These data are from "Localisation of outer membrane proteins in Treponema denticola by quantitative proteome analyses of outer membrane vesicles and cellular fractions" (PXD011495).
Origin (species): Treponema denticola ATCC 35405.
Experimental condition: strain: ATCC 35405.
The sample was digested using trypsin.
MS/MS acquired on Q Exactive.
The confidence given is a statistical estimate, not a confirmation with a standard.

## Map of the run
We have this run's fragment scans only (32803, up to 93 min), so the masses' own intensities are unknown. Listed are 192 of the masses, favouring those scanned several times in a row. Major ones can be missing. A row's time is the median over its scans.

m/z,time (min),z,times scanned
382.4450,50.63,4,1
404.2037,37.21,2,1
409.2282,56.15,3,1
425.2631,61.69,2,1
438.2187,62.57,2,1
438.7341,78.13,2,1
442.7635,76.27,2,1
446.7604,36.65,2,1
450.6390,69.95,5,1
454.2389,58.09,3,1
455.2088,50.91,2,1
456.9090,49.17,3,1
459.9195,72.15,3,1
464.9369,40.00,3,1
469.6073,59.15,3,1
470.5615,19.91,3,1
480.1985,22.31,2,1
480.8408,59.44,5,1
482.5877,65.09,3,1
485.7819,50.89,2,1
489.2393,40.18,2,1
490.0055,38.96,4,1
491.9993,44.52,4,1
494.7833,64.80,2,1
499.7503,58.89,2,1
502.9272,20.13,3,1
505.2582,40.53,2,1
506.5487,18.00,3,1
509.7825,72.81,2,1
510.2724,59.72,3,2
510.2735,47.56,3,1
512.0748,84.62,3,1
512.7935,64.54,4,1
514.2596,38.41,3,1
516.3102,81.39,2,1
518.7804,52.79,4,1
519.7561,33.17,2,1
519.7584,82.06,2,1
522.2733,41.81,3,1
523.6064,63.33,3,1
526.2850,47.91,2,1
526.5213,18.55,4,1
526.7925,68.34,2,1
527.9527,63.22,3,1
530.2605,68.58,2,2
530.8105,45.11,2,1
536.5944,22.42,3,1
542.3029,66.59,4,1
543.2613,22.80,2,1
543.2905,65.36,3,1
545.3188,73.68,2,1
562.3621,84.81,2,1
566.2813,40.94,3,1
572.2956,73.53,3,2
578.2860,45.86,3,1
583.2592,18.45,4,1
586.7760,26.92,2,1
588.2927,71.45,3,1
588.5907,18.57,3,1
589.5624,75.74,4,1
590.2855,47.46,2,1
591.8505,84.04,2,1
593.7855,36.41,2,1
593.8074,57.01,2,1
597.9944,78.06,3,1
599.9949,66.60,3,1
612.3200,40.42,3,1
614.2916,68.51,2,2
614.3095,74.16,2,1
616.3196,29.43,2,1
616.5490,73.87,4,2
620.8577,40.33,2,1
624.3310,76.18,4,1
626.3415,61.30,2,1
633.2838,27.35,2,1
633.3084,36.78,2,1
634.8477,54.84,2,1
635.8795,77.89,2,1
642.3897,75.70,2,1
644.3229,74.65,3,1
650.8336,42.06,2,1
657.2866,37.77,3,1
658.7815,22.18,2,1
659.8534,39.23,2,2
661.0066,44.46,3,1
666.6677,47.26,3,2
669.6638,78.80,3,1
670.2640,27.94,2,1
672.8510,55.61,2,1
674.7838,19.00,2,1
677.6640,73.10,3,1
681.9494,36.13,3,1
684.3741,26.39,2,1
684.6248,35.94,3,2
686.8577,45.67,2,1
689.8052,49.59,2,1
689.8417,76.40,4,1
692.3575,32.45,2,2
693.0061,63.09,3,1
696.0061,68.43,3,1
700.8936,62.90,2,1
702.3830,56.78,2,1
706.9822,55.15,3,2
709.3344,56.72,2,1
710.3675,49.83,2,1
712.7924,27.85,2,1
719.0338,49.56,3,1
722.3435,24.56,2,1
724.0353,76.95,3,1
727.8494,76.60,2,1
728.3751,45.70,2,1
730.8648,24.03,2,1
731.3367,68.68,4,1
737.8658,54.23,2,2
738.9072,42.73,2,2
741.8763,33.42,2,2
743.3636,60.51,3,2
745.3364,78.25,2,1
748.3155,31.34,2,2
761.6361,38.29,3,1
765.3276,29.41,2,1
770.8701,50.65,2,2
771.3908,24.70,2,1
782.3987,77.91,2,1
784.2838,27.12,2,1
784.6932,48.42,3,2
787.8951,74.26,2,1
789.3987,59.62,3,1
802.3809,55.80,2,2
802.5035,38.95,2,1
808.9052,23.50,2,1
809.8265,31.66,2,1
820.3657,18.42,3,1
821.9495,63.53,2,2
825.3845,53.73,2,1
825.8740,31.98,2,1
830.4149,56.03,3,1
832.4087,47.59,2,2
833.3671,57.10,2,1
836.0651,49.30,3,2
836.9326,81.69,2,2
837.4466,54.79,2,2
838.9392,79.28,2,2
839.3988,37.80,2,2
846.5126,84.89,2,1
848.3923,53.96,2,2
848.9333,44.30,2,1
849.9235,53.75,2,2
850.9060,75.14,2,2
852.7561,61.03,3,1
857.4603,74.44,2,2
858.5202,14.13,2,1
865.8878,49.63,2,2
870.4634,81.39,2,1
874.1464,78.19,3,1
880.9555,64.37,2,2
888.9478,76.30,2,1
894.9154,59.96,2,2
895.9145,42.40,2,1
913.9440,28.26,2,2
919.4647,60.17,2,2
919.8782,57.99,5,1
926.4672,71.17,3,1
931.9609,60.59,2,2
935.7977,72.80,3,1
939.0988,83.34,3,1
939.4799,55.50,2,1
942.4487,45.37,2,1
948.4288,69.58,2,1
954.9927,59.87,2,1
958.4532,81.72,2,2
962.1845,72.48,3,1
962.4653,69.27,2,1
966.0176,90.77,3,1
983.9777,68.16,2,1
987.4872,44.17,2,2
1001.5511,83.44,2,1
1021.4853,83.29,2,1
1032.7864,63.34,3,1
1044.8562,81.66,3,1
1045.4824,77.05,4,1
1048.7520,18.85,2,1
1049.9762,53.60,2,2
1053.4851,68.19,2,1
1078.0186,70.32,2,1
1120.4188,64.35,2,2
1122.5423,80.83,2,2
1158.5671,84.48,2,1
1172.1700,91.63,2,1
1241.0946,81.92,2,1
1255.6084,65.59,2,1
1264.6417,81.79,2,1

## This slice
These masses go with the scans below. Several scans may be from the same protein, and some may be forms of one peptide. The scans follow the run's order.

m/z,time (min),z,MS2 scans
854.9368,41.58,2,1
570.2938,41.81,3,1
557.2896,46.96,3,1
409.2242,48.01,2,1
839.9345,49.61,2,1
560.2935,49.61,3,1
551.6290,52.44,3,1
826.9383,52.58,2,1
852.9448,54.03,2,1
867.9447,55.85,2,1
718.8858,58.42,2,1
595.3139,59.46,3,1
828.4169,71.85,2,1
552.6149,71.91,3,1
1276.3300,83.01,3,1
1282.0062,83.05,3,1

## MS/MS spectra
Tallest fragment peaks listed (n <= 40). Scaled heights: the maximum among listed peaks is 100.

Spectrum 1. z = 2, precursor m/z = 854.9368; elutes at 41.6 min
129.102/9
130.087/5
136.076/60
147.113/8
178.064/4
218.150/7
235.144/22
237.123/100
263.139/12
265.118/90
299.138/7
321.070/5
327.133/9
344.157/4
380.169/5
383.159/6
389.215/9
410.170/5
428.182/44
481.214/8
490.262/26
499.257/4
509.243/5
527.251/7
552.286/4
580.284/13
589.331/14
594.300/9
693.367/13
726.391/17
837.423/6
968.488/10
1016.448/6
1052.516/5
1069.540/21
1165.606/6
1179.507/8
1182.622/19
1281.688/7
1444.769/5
Peak labels: 147.113 y1, 218.150 y2, 389.215 y4, 490.262 y5, 589.331 y6, 726.391 y7, 968.488 y9, 1069.540 y10, 1182.622 y11, 1281.688 y12, 265.118 b2, 428.182 b3, 527.251 b4, 129.102 y1-H2O, 130.087 y1-NH3, 1052.516 y10-NH3, 1165.606 y11-NH3, 410.170 b3-H2O, 509.243 b4-H2O, 237.123 a2, 499.257 a4, 235.144 int(YV-CO), 263.139 int(YV), 299.138 int(YY-CO), 327.133 int(YY), 344.157 int(TNQ), 380.169 int(NQH), 481.214 int(TNQH), 136.076 imm Y
Top candidate: TYYVLTNQHVTGNAK [high]

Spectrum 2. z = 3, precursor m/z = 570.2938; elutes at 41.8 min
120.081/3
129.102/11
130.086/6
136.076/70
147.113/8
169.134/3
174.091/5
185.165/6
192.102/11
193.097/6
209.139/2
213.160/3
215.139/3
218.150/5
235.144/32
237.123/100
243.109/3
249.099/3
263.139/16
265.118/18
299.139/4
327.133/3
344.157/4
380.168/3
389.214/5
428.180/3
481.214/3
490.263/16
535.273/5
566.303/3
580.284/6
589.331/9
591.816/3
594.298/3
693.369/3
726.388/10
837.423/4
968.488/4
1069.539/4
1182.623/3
Same neutral mass as scan 1, at another charge and at about the same time. The peaks in common include scan 1's y2, y4, y5, y6, y7, y9, y10 and y11.
Peak labels: 147.113 y1, 218.150 y2, 389.214 y4, 490.263 y5, 589.331 y6, 726.388 y7, 968.488 y9, 1069.539 y10, 535.273 y10 2+, 1182.623 y11, 591.816 y11 2+, 265.118 b2, 428.180 b3, 129.102 y1-H2O, 130.086 y1-NH3, 237.123 a2, 185.165 int(VL-CO), 213.160 int(VL), 215.139 int(LT), 235.144 int(YV-CO), 243.109 int(NQ), 263.139 int(YV), 299.139 int(YY-CO), 327.133 int(YY), 344.157 int(TNQ), 380.168 int(NQH), 481.214 int(TNQH), 136.076 imm Y
Top candidate: TYYVLTNQHVTGNAK [high]

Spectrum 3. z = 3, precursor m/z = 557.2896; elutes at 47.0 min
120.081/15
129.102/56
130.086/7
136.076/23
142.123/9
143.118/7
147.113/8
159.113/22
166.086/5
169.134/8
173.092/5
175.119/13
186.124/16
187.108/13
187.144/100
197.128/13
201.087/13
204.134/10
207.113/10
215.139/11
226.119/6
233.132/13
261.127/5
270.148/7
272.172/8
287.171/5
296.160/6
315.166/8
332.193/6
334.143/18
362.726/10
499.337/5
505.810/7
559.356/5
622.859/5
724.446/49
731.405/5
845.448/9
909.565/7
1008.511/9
Peak labels: 147.113 y1, 204.134 y2, 332.193 y3, 559.356 y5, 731.405 y7, 845.448 y8, 1008.511 y9, 215.139 b2, 129.102 y1-H2O, 130.086 y1-NH3, 186.124 y2-H2O, 187.108 y2-NH3, 315.166 y3-NH3, 197.128 b2-H2O, 187.144 a2, 233.132 int(M(+15.99)L-CO), 261.127 int(M(+15.99)L), 334.143 int(SVM(+15.99)), 136.076 imm Y
Top candidate: TISVM(+15.99)LYNGDKVQGK isolated at M+1 [fairly high]

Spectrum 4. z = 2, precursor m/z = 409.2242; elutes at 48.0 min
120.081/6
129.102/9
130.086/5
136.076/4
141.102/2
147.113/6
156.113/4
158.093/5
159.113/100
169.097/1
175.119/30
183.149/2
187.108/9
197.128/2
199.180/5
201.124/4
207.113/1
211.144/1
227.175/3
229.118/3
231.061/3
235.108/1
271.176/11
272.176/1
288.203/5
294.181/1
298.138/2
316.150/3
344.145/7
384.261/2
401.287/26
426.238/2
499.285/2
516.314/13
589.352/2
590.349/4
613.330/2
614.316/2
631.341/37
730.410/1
Peak labels: 175.119 y1, 288.203 y2, 401.287 y3, 516.314 y4, 631.341 y5, 730.410 y6, 187.108 b2, 158.093 y1-NH3, 271.176 y2-NH3, 384.261 y3-NH3, 499.285 y4-NH3, 613.330 y5-H2O, 614.316 y5-NH3, 169.097 b2-H2O, 159.113 a2, 199.180 int(IL-CO), 201.124 int(DI-CO), 227.175 int(IL), 229.118 int(DI), 231.061 int(DD), 344.145 int(DDI)
Top candidate: SVDDILR [high]

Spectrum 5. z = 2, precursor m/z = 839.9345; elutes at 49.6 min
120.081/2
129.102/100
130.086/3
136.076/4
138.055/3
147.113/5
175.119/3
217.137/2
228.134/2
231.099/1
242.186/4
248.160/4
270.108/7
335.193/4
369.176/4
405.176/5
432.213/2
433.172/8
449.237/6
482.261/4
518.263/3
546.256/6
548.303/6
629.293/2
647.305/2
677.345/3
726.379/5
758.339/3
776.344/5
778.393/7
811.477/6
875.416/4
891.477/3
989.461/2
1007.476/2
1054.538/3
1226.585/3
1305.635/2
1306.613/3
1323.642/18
Peak labels: 147.113 y1, 248.160 y2, 335.193 y3, 449.237 y4, 548.303 y5, 677.345 y6, 778.393 y7, 891.477 y8, 1054.538 y9, 1226.585 y11, 1323.642 y12, 228.134 b3, 129.102 y1-H2O, 130.086 y1-NH3, 432.213 y4-NH3, 1305.635 y12-H2O, 1306.613 y12-NH3, 270.108 int(PGD), 433.172 int(PGDY), 546.256 int(PGDYI), 647.305 int(PGDYIT), 136.076 imm Y
Top candidate: GGIKPGDYITEVNSTK [high]

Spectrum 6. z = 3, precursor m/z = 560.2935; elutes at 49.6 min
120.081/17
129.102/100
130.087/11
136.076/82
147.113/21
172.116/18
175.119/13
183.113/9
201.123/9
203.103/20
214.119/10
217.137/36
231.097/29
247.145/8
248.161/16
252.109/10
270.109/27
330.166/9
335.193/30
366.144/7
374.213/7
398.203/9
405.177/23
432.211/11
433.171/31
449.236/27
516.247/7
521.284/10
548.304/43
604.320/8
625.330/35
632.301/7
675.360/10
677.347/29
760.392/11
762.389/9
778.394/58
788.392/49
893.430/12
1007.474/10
Same neutral mass as scan 5, in a different charge state and at about the same time. Shared peaks include scan 5's y1, y2, y3, y4, y5, y6 and y7.
Peak labels: 147.113 y1, 248.161 y2, 335.193 y3, 449.236 y4, 548.304 y5, 677.347 y6, 778.394 y7, 625.330 b7, 788.392 b8, 129.102 y1-H2O, 130.087 y1-NH3, 432.211 y4-NH3, 247.145 b6-NH3 2+, 203.103 int(TE-CO), 214.119 int(VN), 231.097 int(TE), 270.109 int(PGD), 330.166 int(TEV), 398.203 int(KPGD), 433.171 int(PGDY), 136.076 imm Y
Top candidate: GGIKPGDYITEVNSTK [high]

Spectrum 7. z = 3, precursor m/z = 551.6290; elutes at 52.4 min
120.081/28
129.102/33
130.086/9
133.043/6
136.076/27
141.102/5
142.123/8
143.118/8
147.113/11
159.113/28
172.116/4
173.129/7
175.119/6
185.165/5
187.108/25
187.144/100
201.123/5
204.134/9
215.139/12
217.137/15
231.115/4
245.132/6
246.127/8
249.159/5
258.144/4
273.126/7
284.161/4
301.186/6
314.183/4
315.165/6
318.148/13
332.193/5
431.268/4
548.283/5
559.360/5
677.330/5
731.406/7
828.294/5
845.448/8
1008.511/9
Peak labels: 147.113 y1, 204.134 y2, 332.193 y3, 559.360 y5, 731.406 y7, 845.448 y8, 1008.511 y9, 215.139 b2, 129.102 y1-H2O, 130.086 y1-NH3, 187.108 y2-NH3, 314.183 y3-H2O, 315.165 y3-NH3, 284.161 b3-H2O, 187.144 a2, 173.129 int(IS-CO), 201.123 int(IS), 217.137 int(ML-CO), 231.115 int(VM), 245.132 int(ML), 318.148 int(SVM), 136.076 imm Y
Top candidate: TISVMLYNGDKVQGK [high]

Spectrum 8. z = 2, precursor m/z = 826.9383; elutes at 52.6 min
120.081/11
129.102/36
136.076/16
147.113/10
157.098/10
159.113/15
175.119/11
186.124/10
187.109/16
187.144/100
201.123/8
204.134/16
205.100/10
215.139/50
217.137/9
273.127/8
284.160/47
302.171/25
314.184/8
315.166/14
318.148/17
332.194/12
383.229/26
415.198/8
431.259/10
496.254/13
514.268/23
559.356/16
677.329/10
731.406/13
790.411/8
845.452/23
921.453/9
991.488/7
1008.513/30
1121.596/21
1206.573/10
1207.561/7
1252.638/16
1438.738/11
The same neutral mass as scan 7, at another charge and at about the same time. The peaks in common include scan 7's b2, y1, y2, y3, y5, y7, y8 and y9.
Peak labels: 147.113 y1, 204.134 y2, 332.194 y3, 431.259 y4, 559.356 y5, 731.406 y7, 845.452 y8, 1008.513 y9, 1121.596 y10, 1252.638 y11, 1438.738 y13, 215.139 b2, 302.171 b3, 129.102 y1-H2O, 186.124 y2-H2O, 187.109 y2-NH3, 314.184 y3-H2O, 315.166 y3-NH3, 991.488 y9-NH3, 284.160 b3-H2O, 383.229 b4-H2O, 514.268 b5-H2O, 790.411 b7-H2O, 187.144 a2, 201.123 int(IS), 318.148 int(SVM), 136.076 imm Y
Top candidate: TISVMLYNGDKVQGK [high]

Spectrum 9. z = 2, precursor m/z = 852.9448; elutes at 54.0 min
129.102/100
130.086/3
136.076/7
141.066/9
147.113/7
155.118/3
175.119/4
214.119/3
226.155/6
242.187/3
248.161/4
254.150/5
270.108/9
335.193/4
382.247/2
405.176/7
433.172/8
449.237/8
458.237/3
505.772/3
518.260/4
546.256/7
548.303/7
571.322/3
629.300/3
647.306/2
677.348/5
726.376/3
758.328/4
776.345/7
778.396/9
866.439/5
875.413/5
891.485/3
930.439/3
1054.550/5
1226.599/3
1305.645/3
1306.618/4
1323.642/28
Relative to scan 6, the neutral mass is about 26.02 Da heavier. Recurring here: that scan's y1, y2, y3, y4, y5, y6 and y7.
Peak labels: 147.113 y1, 248.161 y2, 335.193 y3, 449.237 y4, 548.303 y5, 677.348 y6, 778.396 y7, 891.485 y8, 1054.550 y9, 1226.599 y11, 1323.642 y12, 726.376 y13 2+, 141.066 b2, 254.150 b3, 382.247 b4, 129.102 y1-H2O, 130.086 y1-NH3, 1305.645 y12-H2O, 1306.618 y12-NH3, 505.772 b10-H2O 2+, 226.155 a3, 214.119 int(VN), 242.187 int(IK), 270.108 int(PGD), 433.172 int(PGDY), 546.256 int(PGDYI), 647.306 int(PGDYIT), 136.076 imm Y
Top candidate: (+26.02)-GGIKPGDYITEVNSTK [fairly high]

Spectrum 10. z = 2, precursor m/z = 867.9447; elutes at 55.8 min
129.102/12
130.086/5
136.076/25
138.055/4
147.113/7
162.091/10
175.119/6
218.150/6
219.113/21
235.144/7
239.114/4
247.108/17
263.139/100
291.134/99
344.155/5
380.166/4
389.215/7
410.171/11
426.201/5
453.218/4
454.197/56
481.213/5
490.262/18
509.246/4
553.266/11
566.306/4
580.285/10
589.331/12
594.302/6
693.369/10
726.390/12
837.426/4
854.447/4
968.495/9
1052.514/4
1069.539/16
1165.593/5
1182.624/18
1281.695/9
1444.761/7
Against scan 2, this peptide measures about 26.02 Da heavier. Recurring here: scan 2's y2, y4, y5, y6, y7, y9, y10 and y11. Shifted by that mass: that scan's b2 to 291.134, b3 to 454.197.
Peak labels: 147.113 y1, 218.150 y2, 389.215 y4, 490.262 y5, 589.331 y6, 726.390 y7, 854.447 y8, 968.495 y9, 1069.539 y10, 1182.624 y11, 1281.695 y12, 1444.761 y13, 291.134 b2, 454.197 b3, 553.266 b4, 129.102 y1-H2O, 130.086 y1-NH3, 837.426 y8-NH3, 1052.514 y10-NH3, 1165.593 y11-NH3, 263.139 a2, 426.201 a3, 344.155 int(TNQ), 380.166 int(NQH), 481.213 int(TNQH), 136.076 imm Y
Top candidate: (+26.02)-TYYVLTNQHVTGNAK [fairly high]

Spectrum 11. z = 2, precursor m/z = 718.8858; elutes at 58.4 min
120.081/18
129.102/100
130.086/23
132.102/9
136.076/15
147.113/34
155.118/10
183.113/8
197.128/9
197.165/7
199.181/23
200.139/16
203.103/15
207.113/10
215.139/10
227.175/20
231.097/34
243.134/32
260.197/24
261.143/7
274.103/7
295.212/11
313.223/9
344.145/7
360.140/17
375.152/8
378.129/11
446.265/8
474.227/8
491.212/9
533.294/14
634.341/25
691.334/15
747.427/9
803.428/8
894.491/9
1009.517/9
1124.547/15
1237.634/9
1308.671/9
Peak labels: 147.113 y1, 260.197 y2, 446.265 y4, 533.294 y5, 634.341 y6, 747.427 y7, 894.491 y8, 1009.517 y9, 1124.547 y10, 1237.634 y11, 1308.671 y12, 200.139 b2, 313.223 b3, 803.428 b7, 129.102 y1-H2O, 130.086 y1-NH3, 183.113 b2-NH3, 295.212 b3-H2O, 197.128 int(IT-H2O), 215.139 int(IT), 243.134 int(EI), 274.103 int(SGE), 344.145 int(IDD), 375.152 int(TSGE), 378.129 int(DDF), 491.212 int(IDDF), 120.081 imm F
Top candidate: KAIDDFITSGEIK [high]

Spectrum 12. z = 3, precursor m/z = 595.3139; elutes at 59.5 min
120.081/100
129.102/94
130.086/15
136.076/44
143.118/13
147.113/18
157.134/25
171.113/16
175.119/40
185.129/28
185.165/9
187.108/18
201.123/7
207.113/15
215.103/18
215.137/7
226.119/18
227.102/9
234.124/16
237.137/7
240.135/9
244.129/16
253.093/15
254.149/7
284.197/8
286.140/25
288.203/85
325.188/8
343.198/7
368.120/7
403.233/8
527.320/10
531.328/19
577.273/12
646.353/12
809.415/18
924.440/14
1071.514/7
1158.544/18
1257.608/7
Peak labels: 175.119 y1, 288.203 y2, 403.233 y3, 531.328 y4, 646.353 y5, 809.415 y6, 924.440 y7, 1071.514 y8, 1158.544 y9, 1257.608 y10, 244.129 b2, 343.198 b3, 527.320 b5, 226.119 b2-H2O, 227.102 b2-NH3, 325.188 b3-H2O, 143.118 int(VA-CO), 157.134 int(AL-CO), 171.113 int(VA), 185.129 int(AL), 187.108 int(VS), 215.103 int(DV), 284.197 int(VAL), 286.140 int(DVA), 120.081 imm F, 136.076 imm Y
Top candidate: KDVALVSFDYDKDLR [high]

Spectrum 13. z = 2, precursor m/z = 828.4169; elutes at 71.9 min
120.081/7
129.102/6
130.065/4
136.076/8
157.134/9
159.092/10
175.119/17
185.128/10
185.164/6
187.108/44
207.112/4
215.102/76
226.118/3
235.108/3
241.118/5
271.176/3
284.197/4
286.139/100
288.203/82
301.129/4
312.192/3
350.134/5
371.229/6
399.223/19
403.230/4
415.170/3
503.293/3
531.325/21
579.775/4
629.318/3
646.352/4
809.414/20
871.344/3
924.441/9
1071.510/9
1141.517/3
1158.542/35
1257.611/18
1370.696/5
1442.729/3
Relative to scan 12, this peptide measures about 128.10 Da lighter. Recurring here: scan 12's y3, y4, y5, y6, y7, y8, y9 and y10. Shifted by that mass: scan 12's b3 to 215.102 (b2 here), b5 to 399.223 (b4 here).
Peak labels: 175.119 y1, 288.203 y2, 403.230 y3, 531.325 y4, 646.352 y5, 809.414 y6, 924.441 y7, 1071.510 y8, 1158.542 y9, 579.775 y9 2+, 1257.611 y10, 1370.696 y11, 215.102 b2, 286.139 b3, 399.223 b4, 271.176 y2-NH3, 1141.517 y9-NH3, 187.108 a2, 371.229 a4, 157.134 int(AL-CO), 185.128 int(AL), 207.112 int(SF-CO), 235.108 int(SF), 284.197 int(VAL), 350.134 int(SFD), 120.081 imm F, 136.076 imm Y
Top candidate: DVALVSFDYDKDLR [high]

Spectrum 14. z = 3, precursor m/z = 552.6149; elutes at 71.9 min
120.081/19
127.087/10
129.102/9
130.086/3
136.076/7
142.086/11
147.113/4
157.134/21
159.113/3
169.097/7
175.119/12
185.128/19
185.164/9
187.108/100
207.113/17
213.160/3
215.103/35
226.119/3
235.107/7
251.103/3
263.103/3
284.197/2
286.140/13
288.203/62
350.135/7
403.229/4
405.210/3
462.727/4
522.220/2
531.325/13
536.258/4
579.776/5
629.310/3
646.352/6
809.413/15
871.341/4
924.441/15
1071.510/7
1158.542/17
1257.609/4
The same neutral mass as scan 13, in a different charge state and at about the same time. Recurring here: that scan's y4, y5, y6, y7, y8, y9, y9 2+ and y10.
Peak labels: 175.119 y1, 288.203 y2, 403.229 y3, 531.325 y4, 646.352 y5, 809.413 y6, 405.210 y6 2+, 924.441 y7, 462.727 y7 2+, 1071.510 y8, 536.258 y8 2+, 1158.542 y9, 579.776 y9 2+, 1257.609 y10, 629.310 y10 2+, 215.103 b2, 286.140 b3, 187.108 a2, 157.134 int(AL-CO), 185.128 int(AL), 185.164 int(LV-CO), 207.113 int(SF-CO), 213.160 int(LV), 235.107 int(SF), 263.103 int(FD), 284.197 int(VAL), 350.135 int(SFD), 522.220 int(DYDK), 120.081 imm F, 136.076 imm Y
Top candidate: DVALVSFDYDKDLR [high]

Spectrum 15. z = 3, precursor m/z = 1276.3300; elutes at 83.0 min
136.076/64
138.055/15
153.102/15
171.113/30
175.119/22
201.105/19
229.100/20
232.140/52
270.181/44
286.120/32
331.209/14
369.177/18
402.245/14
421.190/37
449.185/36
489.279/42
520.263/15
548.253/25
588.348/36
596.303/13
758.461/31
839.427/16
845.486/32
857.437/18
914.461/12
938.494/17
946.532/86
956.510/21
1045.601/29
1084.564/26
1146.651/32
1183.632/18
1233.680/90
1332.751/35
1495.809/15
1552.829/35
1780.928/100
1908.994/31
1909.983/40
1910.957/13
Peak labels: 175.119 y1, 232.140 y2, 331.209 y3, 402.245 y4, 489.279 y5, 588.348 y6, 845.486 y9, 946.532 y10, 1045.601 y11, 1146.651 y12, 1233.680 y13, 1332.751 y14, 1495.809 y15, 1552.829 y16, 1780.928 y18, 1908.994 y20, 171.113 b2, 270.181 b3, 857.437 b9, 956.510 b10, 1084.564 b11, 1183.632 b12, 153.102 b2-H2O, 839.427 b9-H2O, 938.494 b10-H2O, 201.105 int(PM-CO), 229.100 int(PM), 286.120 int(PMG), 449.185 int(PMGY), 548.253 int(PMGYV), 136.076 imm Y, 1909.983 y20 isotope
Top candidate: VAVLGDSNTVQVGDLTYAIGAPMGYVSTVTSGIVSAVGR isolated at M+2 [high]

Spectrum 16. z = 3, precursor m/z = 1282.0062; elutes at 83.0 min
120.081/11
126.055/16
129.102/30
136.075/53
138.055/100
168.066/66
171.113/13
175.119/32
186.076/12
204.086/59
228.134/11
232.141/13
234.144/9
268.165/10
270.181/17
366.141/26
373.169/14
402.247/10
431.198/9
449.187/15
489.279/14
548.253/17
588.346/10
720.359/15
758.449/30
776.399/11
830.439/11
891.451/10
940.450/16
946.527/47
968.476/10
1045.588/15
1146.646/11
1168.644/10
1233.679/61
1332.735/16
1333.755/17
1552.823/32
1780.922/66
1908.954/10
Peak labels: 175.119 y1, 232.141 y2, 402.247 y4, 489.279 y5, 588.346 y6, 758.449 y8, 946.527 y10, 1045.588 y11, 1146.646 y12, 1233.679 y13, 1332.735 y14, 1552.823 y16, 171.113 b2, 270.181 b3, 228.134 int(AVG), 373.169 int(LGDS), 136.075 imm Y
Top candidate: VAVLGDSNTVQVGDLTYAIGAPM(+15.99)GYVSTVTSGIVSAVGR isolated at M+3 [medium]; or VAVLGDSN(+0.98)TVQVGDLTYAIGAPM(+15.99)GYVSTVTSGIVSAVGR isolated at M+2 [very low]
Deamidation and a 13C precursor both add about 1 Da.

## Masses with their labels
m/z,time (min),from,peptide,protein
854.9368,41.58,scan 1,TYYVLTNQHVTGNAK,Trypsin domain/PDZ domain protein (Q73KB9)
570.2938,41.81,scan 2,TYYVLTNQHVTGNAK,Trypsin domain/PDZ domain protein (Q73KB9)
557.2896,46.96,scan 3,TISVM(+15.99)LYNGDKVQGK isolated at M+1,Trypsin domain/PDZ domain protein (Q73KB9)
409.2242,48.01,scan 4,SVDDILR,Trypsin domain/PDZ domain protein (Q73KB9)
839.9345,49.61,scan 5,GGIKPGDYITEVNSTK,Trypsin domain/PDZ domain protein (Q73KB9)
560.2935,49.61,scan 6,GGIKPGDYITEVNSTK,Trypsin domain/PDZ domain protein (Q73KB9)
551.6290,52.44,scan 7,TISVMLYNGDKVQGK,Trypsin domain/PDZ domain protein (Q73KB9)
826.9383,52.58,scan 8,TISVMLYNGDKVQGK,Trypsin domain/PDZ domain protein (Q73KB9)
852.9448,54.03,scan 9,(+26.02)-GGIKPGDYITEVNSTK,Trypsin domain/PDZ domain protein (Q73KB9)
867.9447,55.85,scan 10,(+26.02)-TYYVLTNQHVTGNAK,Trypsin domain/PDZ domain protein (Q73KB9)
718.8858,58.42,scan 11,KAIDDFITSGEIK,Trypsin domain/PDZ domain protein (Q73KB9)
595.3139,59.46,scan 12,KDVALVSFDYDKDLR,Trypsin domain/PDZ domain protein (Q73KB9)
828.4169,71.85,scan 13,DVALVSFDYDKDLR,Trypsin domain/PDZ domain protein (Q73KB9)
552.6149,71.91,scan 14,DVALVSFDYDKDLR,Trypsin domain/PDZ domain protein (Q73KB9)
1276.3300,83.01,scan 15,VAVLGDSNTVQVGDLTYAIGAPMGYVSTVTSGIVSAVGR isolated at M+2,Trypsin domain/PDZ domain protein (Q73KB9)
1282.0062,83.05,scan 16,VAVLGDSNTVQVGDLTYAIGAPM(+15.99)GYVSTVTSGIVSAVGR isolated at M+3 (uncertain),Trypsin domain/PDZ domain protein (Q73KB9)

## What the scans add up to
- Scans 1, 2, 3, 4, 5, 6, 7, 8, 9, 10, 11, 12, 13, 14, 15 and 16: 8 peptides of Trypsin domain/PDZ domain protein (TDE_2300, Q73KB9). These scans cover residues 130-159, 167-220, 283-295, 336-351 and 354-360 of its 493 residues.